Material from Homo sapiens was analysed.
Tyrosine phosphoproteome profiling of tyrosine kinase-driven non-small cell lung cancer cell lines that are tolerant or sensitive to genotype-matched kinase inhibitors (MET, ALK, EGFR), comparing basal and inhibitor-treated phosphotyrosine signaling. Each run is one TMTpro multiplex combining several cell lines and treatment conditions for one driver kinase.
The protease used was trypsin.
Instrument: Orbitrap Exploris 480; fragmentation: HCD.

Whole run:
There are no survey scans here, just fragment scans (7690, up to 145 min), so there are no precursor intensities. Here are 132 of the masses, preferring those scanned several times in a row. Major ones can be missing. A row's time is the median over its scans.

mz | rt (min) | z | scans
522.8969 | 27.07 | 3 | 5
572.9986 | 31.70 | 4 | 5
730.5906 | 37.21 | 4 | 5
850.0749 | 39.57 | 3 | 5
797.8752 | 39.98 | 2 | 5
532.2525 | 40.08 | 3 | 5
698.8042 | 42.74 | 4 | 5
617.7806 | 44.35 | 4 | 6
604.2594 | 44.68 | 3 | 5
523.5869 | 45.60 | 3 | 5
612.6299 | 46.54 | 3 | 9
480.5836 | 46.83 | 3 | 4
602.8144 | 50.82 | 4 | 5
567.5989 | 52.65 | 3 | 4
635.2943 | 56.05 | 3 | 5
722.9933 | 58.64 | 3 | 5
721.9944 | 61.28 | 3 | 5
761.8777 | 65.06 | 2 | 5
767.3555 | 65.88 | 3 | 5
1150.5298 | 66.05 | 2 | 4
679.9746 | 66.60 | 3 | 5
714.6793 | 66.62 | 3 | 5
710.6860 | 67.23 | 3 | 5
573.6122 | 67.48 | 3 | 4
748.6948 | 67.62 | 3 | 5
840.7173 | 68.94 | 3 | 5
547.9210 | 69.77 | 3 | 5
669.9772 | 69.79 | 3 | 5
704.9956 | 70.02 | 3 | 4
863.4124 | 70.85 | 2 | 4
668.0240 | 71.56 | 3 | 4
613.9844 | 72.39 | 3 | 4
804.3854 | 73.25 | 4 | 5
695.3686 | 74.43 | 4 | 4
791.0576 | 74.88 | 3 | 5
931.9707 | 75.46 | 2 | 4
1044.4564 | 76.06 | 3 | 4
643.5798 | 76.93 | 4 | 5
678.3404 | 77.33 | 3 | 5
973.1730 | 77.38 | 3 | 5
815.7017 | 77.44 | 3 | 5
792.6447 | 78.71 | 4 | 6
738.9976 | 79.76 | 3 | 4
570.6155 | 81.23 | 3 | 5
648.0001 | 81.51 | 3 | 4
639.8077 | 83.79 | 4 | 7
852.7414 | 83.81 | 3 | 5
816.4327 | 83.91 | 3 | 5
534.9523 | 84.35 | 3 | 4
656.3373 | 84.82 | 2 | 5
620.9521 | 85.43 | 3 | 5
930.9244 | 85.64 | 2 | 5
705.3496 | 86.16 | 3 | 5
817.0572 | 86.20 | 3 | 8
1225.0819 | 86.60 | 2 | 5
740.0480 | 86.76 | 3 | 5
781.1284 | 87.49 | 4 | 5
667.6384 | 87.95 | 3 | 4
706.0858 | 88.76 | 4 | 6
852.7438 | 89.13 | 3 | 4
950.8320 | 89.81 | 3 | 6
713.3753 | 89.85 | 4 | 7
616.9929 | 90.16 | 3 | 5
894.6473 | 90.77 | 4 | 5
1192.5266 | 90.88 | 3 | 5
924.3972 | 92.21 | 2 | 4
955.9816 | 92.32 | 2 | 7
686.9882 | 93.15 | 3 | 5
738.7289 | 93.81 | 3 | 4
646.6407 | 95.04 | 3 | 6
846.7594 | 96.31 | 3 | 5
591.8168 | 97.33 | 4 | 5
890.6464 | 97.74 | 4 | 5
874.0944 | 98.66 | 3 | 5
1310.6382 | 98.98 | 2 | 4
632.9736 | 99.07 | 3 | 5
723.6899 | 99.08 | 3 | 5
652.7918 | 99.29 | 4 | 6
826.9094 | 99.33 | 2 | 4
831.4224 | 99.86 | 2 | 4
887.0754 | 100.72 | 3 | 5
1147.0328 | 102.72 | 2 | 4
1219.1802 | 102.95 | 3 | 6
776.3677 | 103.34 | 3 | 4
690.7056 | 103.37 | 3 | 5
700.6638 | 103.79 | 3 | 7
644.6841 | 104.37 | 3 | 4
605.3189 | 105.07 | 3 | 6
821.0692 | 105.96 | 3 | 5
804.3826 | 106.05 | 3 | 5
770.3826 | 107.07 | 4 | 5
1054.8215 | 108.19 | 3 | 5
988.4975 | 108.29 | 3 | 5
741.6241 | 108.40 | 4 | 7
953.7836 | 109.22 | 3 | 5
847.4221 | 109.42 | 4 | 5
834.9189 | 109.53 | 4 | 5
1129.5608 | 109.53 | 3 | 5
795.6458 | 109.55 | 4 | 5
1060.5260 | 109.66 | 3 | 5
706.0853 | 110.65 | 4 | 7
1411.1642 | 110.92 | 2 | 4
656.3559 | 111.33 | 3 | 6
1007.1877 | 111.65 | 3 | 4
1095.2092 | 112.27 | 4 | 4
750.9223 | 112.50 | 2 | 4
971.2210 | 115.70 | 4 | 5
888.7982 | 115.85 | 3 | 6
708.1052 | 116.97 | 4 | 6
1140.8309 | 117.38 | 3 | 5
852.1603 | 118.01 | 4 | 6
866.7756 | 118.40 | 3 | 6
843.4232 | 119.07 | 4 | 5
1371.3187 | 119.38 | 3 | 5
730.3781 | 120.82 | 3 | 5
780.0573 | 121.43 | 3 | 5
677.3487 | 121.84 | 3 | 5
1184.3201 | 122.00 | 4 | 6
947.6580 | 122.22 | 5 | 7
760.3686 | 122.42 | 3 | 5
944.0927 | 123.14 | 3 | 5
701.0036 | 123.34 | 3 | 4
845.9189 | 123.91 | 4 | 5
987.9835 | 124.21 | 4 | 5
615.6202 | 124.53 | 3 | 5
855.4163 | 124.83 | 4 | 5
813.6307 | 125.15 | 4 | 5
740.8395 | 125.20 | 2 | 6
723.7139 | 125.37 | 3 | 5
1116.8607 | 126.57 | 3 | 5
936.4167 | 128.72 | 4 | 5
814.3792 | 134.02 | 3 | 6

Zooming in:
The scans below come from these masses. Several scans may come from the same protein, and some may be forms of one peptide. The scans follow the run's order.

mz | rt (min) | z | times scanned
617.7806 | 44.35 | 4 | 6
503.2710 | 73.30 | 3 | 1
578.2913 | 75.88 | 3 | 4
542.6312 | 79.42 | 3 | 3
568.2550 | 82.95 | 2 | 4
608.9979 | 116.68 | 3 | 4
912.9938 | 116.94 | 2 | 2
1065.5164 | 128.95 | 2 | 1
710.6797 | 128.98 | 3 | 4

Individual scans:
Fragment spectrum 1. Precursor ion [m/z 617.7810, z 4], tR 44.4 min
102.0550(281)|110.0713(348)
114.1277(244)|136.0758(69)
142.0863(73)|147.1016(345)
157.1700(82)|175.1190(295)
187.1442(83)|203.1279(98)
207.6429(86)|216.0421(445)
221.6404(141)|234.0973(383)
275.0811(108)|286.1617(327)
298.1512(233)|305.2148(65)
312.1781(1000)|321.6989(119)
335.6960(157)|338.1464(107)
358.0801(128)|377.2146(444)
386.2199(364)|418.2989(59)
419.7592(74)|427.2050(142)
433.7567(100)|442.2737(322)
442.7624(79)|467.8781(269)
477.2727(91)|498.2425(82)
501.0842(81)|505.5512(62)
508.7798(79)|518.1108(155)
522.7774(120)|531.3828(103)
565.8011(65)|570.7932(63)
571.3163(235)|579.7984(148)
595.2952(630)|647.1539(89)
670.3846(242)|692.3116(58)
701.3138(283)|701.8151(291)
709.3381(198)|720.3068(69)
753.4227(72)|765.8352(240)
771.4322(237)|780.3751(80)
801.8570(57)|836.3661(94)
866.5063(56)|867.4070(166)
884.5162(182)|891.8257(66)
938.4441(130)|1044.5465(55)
Candidate sequences:
- [TMTpro]-HEVTIC[Carbamidomethyl]NY[Phospho]EASANPADHR - 0.99
Protein: PITH domain-containing protein 1 (PITHD1, Q9GZP4)
Interpreted peaks: imm(E) 102.0550; imm(H) 110.0713; imm(Y) 136.0758; y1 175.1190; imm(Y(ph)) 216.0421; b1^2+ 221.6404; internal C[Carbamidomethyl]N 275.0811; b2^2+ 286.1617; y5^2+ 298.1512; tag ion 305.2148; y2 312.1781; b3^2+ 335.6960; internal NY[Phospho] 358.0801; b4-H2O^2+ 377.2146; b4^2+ 386.2199; y3 427.2050; b5-H2O^2+ 433.7567; b1 442.2737; b5^2+ 442.7624; y4 498.2425; internal C[Carbamidomethyl]NY[Phospho] 518.1108; b6^2+ 522.7774; b7-H2O^2+ 570.7932; b2 571.3163; b7^2+ 579.7984; y5 595.2952; internal C[Carbamidomethyl]NY[Phospho]E 647.1539; b3 670.3846; y6-NH3 692.3116; b8^2+ 701.3138; b8^2+ 13C 701.8151; y6 709.3381; b4-H2O 753.4227; b9^2+ 765.8352; b4 771.4322; y7 780.3751; b5-H2O 866.5063; y8 867.4070; b5 884.5162; y9 938.4441; b6 1044.5465

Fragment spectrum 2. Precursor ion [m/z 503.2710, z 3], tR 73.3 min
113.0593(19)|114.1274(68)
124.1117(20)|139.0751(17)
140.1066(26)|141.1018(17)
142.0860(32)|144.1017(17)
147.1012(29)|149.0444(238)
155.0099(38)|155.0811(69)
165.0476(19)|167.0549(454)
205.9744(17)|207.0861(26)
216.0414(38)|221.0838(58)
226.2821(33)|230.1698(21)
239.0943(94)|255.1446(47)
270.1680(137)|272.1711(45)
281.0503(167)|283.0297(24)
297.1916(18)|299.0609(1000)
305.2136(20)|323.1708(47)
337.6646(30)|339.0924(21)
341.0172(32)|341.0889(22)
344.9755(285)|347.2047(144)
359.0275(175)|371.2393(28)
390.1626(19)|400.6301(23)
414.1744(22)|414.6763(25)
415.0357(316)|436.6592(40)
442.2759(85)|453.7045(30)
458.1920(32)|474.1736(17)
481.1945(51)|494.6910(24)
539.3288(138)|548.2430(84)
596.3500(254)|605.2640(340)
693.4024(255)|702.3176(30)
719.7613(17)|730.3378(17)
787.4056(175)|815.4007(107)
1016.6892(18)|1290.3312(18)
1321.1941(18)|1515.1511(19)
Candidate sequences:
- [TMTpro]-Y[Phospho]GPLPGPAVPR - 0.99
Protein: Protein transport protein Sec16A (SEC16A, O15027)
Interpreted peaks: imm(Y(ph)) 216.0414; y2-NH3 255.1446; y5^2+ 270.1680; y2 272.1711; tag ion 305.2136; internal PGPA 323.1708; y7^2+ 347.2047; y3 371.2393; y4 442.2759; y5 539.3288; b1 548.2430; y6 596.3500; b2 605.2640; y7 693.4024; b3 702.3176; a4 787.4056; b4 815.4007

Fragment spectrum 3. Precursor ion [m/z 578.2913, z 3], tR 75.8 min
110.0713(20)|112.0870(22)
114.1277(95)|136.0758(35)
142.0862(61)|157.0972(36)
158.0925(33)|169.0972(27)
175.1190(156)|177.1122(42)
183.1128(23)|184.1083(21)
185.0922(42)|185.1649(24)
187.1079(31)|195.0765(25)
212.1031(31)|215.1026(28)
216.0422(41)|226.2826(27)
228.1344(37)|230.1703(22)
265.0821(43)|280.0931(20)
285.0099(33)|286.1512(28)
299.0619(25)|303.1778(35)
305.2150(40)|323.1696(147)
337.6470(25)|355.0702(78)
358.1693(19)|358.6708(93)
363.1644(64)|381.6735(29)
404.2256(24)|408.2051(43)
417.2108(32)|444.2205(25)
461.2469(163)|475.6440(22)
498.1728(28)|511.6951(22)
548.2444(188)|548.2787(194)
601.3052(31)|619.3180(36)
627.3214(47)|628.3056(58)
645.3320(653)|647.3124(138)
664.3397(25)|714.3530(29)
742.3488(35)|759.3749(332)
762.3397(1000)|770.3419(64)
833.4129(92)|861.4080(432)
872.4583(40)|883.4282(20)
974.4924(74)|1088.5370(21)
Candidate sequences:
- [TMTpro]-Y[Phospho]VDVLNPSGTQR - 0.99
Protein: Protein transport protein Sec16A (SEC16A, O15027)
Interpreted peaks: imm(R-NH3) 112.0870; imm(Y) 136.0758; internal PS-CO 157.0972; y1-NH3 158.0925; y1 175.1190; internal NP-CO 184.1083; internal PS 185.0922; internal VD-CO 187.1079; internal NP 212.1031; internal VD 215.1026; imm(Y(ph)) 216.0422; internal LN 228.1344; y2-NH3 286.1512; y2 303.1778; tag ion 305.2150; y6^2+ 323.1696; y3 404.2256; y4-NH3 444.2205; y4 461.2469; b1 548.2444; y5 548.2787; a2 619.3180; y6-H2O 627.3214; y6-NH3 628.3056; y6 645.3320; b2 647.3124; y7-NH3 742.3488; y7 759.3749; b3 762.3397; a4 833.4129; b4 861.4080; y8 872.4583; b5 974.4924; b6 1088.5370

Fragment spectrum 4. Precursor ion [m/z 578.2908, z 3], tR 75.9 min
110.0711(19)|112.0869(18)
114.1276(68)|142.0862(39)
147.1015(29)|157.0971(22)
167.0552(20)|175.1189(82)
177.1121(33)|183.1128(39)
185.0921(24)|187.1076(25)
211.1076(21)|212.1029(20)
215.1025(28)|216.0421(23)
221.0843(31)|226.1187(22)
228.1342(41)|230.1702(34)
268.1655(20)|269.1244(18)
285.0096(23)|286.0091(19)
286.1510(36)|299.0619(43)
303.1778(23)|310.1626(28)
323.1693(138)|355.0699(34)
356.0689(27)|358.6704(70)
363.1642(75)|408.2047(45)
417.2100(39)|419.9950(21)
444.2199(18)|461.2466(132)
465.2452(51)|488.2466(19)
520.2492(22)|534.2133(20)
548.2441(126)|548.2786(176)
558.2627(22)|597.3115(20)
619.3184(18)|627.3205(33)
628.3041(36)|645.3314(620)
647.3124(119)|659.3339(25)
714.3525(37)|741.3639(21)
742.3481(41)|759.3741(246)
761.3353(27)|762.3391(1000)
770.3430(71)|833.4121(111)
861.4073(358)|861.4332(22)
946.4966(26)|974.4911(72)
The same precursor as scan 3 and at about the same time. The peaks in common include scan 3's b5, y1, y2, y4, y5, y6, y6^2+ and y7.
Candidate sequences:
- [TMTpro]-Y[Phospho]VDVLNPSGTQR - 0.99
Protein: Protein transport protein Sec16A (SEC16A, O15027)
Interpreted peaks: imm(R-NH3) 112.0869; internal PS-CO 157.0971; y1 175.1189; internal PS 185.0921; internal VD-CO 187.1076; internal NP 212.1029; internal VD 215.1025; imm(Y(ph)) 216.0421; internal LN 228.1342; y2-NH3 286.1510; y2 303.1778; y6^2+ 323.1693; y4-NH3 444.2199; y4 461.2466; a1 520.2492; b1 548.2441; y5 548.2786; a2 619.3184; y6-H2O 627.3205; y6-NH3 628.3041; y6 645.3314; b2 647.3124; y7-H2O 741.3639; y7-NH3 742.3481; y7 759.3741; b3 762.3391; a4 833.4121; b4 861.4073; a5 946.4966; b5 974.4911

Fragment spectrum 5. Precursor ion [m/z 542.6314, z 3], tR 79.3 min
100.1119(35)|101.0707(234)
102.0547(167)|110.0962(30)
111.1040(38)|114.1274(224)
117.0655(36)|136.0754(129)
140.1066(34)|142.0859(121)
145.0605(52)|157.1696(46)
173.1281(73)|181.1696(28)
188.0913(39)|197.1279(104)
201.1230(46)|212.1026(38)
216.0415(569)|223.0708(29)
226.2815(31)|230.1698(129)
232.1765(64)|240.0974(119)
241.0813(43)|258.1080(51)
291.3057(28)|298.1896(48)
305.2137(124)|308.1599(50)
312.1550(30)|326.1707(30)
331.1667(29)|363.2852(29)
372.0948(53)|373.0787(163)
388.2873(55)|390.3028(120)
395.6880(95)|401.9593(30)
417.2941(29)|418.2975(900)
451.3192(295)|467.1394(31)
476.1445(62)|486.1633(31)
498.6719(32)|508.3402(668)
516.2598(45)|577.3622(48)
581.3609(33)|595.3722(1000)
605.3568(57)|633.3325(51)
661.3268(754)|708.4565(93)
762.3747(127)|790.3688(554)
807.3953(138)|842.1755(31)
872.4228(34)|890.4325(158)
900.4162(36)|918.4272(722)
Candidate sequences:
- [TMTpro]-LY[Phospho]EQLSGK[TMTpro] - 0.99
Protein: Phosphatidylethanolamine-binding protein 1 (PEBP1, P30086)
Interpreted peaks: imm(Q) 101.0707; imm(E) 102.0547; internal SG-CO 117.0655; imm(Y) 136.0754; internal SG 145.0605; internal LS-CO 173.1281; internal LS 201.1230; imm(Y(ph)) 216.0415; internal EQ-H2O 240.0974; internal EQ 258.1080; y3^2+ 298.1896; tag ion 305.2137; internal Y[Phospho]E 373.0787; a1 390.3028; b1 418.2975; y1 451.3192; y2 508.3402; y3-H2O 577.3622; y3 595.3722; a2 633.3325; b2 661.3268; y4 708.4565; a3 762.3747; b3 790.3688; a4 890.4325; b4-H2O 900.4162; b4 918.4272

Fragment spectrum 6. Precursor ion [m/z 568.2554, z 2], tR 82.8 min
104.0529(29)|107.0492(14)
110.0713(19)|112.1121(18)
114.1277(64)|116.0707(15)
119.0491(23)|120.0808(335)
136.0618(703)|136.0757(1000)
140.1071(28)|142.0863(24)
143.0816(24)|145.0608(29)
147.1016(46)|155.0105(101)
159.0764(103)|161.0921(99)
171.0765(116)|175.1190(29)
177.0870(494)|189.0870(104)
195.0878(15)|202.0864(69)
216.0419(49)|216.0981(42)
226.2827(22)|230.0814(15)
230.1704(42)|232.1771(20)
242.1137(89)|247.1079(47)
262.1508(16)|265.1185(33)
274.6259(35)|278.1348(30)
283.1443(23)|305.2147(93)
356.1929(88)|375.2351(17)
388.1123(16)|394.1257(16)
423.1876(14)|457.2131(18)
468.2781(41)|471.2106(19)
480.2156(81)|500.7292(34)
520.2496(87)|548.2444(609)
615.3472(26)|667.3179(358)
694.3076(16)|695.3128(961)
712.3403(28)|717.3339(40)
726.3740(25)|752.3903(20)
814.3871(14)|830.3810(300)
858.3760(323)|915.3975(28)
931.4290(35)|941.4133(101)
Candidate sequences: unassigned

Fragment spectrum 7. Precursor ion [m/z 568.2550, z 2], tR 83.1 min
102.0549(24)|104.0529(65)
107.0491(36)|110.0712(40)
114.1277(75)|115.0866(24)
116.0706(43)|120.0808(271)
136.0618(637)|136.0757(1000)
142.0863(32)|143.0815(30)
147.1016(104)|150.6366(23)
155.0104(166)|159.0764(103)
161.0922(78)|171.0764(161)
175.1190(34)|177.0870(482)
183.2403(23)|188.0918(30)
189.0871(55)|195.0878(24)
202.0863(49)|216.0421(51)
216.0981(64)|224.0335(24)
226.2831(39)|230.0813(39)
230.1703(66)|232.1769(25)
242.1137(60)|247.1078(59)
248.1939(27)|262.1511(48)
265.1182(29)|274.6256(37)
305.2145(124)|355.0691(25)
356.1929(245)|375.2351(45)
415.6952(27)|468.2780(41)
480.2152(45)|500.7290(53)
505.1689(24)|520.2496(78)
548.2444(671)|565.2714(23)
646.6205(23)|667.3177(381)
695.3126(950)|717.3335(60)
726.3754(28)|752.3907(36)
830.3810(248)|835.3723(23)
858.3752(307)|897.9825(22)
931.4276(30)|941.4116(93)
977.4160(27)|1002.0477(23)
Candidate sequences: none found

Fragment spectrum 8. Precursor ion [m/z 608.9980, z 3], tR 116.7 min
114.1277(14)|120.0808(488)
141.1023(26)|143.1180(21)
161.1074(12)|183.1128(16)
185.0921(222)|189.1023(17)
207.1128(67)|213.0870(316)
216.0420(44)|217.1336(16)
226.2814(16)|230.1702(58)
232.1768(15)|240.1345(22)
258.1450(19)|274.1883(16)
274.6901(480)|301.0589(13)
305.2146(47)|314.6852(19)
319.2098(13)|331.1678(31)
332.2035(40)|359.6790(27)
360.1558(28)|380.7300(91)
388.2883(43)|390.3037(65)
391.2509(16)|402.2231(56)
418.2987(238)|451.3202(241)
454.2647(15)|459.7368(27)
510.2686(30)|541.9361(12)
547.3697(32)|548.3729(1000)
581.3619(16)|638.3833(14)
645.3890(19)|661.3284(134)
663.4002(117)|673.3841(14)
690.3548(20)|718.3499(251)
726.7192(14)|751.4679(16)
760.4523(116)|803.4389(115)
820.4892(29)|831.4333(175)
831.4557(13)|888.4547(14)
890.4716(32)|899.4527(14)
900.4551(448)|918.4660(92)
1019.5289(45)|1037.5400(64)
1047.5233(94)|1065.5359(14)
Candidate sequences:
- [TMTpro]-IY[Phospho]GISFPDPK[TMTpro] - 0.99
Protein: Threonine--tRNA ligase 1, cytoplasmic (TARS1, P26639)
Interpreted peaks: imm(F) 120.0808; internal PD-CO 185.0921; internal PD 213.0870; imm(Y(ph)) 216.0420; internal GIS-H2O 240.1345; internal GIS 258.1450; y2^2+ 274.6901; internal Y[Phospho]G 301.0589; tag ion 305.2146; y3^2+ 332.2035; internal FPD 360.1558; y4^2+ 380.7300; a1 390.3037; b1 418.2987; y1 451.3202; y5^2+ 454.2647; y2 548.3729; y3-H2O 645.3890; b2 661.3284; y3 663.4002; a3 690.3548; b3 718.3499; y4 760.4523; a4 803.4389; b4 831.4333; a5 890.4716; b5-H2O 900.4551; b5 918.4660; a6 1037.5400; b6-H2O 1047.5233; b6 1065.5359

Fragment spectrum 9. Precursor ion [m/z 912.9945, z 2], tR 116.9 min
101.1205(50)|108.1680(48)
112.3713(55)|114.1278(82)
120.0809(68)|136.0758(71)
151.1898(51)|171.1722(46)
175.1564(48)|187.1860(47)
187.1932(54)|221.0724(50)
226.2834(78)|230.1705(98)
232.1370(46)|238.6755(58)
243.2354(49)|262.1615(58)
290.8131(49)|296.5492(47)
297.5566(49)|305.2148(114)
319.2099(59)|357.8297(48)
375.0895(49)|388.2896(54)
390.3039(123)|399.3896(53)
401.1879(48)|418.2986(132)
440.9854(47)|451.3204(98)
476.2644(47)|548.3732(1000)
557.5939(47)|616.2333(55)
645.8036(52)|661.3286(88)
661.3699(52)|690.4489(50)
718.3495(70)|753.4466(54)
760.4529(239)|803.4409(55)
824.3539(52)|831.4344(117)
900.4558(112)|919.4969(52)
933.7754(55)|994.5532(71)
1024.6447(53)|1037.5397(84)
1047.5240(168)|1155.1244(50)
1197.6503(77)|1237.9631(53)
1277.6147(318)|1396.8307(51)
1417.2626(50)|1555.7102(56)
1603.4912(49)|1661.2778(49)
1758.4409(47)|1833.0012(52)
Same neutral mass as scan 8, at another charge and at about the same time. The peaks in common include that scan's b1, b2, b3, b4, y1, y2 and y4.
Candidate sequences:
- [TMTpro]-IY[Phospho]GISFPDPK[TMTpro] - 0.99
Protein: Threonine--tRNA ligase 1, cytoplasmic (TARS1, P26639)
Interpreted peaks: imm(F) 120.0809; imm(Y) 136.0758; tag ion 305.2148; a1 390.3039; b1 418.2986; y1 451.3204; y2 548.3732; b2 661.3286; b3 718.3495; y4 760.4529; a4 803.4409; b4 831.4344; b5-H2O 900.4558; y6 994.5532; b6-H2O 1047.5240; b8 1277.6147

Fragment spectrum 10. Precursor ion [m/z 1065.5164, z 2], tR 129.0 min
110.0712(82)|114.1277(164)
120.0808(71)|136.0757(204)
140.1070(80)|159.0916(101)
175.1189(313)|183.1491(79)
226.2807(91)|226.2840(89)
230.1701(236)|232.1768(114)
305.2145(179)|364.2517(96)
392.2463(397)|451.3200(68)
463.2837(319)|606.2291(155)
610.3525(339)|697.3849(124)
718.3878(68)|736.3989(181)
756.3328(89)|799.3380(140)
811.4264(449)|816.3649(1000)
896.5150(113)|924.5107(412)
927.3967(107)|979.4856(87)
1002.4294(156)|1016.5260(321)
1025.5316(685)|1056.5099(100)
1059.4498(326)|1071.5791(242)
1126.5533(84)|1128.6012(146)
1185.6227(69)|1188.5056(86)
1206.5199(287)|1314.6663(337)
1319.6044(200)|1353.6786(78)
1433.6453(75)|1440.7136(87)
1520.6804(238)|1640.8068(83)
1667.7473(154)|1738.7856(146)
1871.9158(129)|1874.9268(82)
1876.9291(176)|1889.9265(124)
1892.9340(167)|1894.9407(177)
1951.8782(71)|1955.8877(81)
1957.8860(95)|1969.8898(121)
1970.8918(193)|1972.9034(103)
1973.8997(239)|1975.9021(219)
Candidate sequences:
- [TMTpro]-SAFSNLFGGEPLSY[Phospho]TR - 0.99
Protein: Transferrin receptor protein 1 (TFRC, P02786)
Interpreted peaks: imm(F) 120.0808; imm(Y) 136.0757; y1 175.1189; tag ion 305.2145; a1 364.2517; b1 392.2463; b2 463.2837; y4 606.2291; b3 610.3525; b4 697.3849; y6-NH3 799.3380; b5 811.4264; y6 816.3649; a6 896.5150; b6 924.5107; y7-H2O 927.3967; y8 1002.4294; p-H3PO4^2+ 1016.5260; p-H2O^2+ 1056.5099; y9 1059.4498; b7 1071.5791; b8 1128.6012; b9 1185.6227; y10-H2O 1188.5056; y10 1206.5199; b10 1314.6663; y11 1319.6044; y12 1433.6453; y13 1520.6804; y14 1667.7473; y15 1738.7856

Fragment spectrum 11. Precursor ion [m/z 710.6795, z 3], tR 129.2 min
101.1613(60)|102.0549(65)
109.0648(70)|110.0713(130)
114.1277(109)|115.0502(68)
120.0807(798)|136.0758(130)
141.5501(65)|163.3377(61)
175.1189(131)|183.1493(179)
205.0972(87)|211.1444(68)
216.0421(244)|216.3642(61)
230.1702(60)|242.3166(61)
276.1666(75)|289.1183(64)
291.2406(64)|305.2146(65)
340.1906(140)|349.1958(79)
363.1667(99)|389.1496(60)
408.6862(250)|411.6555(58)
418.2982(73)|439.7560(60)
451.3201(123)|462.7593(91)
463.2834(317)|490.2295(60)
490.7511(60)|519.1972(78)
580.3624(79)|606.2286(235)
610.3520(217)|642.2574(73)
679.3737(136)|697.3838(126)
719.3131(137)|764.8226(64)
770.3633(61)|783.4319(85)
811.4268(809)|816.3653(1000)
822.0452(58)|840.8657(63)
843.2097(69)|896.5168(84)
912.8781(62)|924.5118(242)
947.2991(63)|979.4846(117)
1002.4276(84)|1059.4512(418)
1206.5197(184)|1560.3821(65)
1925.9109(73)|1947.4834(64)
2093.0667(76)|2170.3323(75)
Same neutral mass as scan 10, at another charge and at about the same time. Shared peaks include scan 10's b5, b6, y1, y4, y6, y8, y9 and y10.
Candidate sequences:
- [TMTpro]-SAFSNLFGGEPLSY[Phospho]TR - 0.99
Protein: Transferrin receptor protein 1 (TFRC, P02786)
Interpreted peaks: imm(E) 102.0549; internal GG 115.0502; imm(F) 120.0807; imm(Y) 136.0758; y1 175.1189; internal PL-CO 183.1493; internal FG 205.0972; internal PL 211.1444; imm(Y(ph)) 216.0421; y2 276.1666; tag ion 305.2146; y6^2+ 408.6862; b2 463.2834; y3 519.1972; y4 606.2286; b3 610.3520; internal PLSY[Phospho]T 642.2574; b4-H2O 679.3737; b4 697.3838; y5 719.3131; a5 783.4319; b5 811.4268; y6 816.3653; a6 896.5168; b6 924.5118; y8 1002.4276; y9 1059.4512; y10 1206.5197

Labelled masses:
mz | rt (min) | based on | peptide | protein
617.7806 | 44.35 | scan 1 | [TMTpro]-HEVTIC[Carbamidomethyl]NY[Phospho]EASANPADHR | PITHD1
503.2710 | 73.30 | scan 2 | [TMTpro]-Y[Phospho]GPLPGPAVPR | SEC16A
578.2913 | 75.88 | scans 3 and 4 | [TMTpro]-Y[Phospho]VDVLNPSGTQR | SEC16A
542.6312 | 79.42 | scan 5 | [TMTpro]-LY[Phospho]EQLSGK[TMTpro] | PEBP1
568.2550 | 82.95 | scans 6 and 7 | unknown | -
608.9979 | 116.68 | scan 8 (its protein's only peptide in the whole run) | [TMTpro]-IY[Phospho]GISFPDPK[TMTpro] | TARS1 (rests on one peptide)
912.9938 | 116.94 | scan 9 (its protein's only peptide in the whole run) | [TMTpro]-IY[Phospho]GISFPDPK[TMTpro] | TARS1 (rests on one peptide)
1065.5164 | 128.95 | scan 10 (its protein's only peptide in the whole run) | [TMTpro]-SAFSNLFGGEPLSY[Phospho]TR | TFRC (rests on one peptide)
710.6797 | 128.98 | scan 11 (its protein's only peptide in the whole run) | [TMTpro]-SAFSNLFGGEPLSY[Phospho]TR | TFRC (rests on one peptide)

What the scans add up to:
- Scans 2, 3 and 4: 2 peptides of Protein transport protein Sec16A (SEC16A, O15027). These scans cover residues 489-499 and 2193-2204 of its 2357 residues.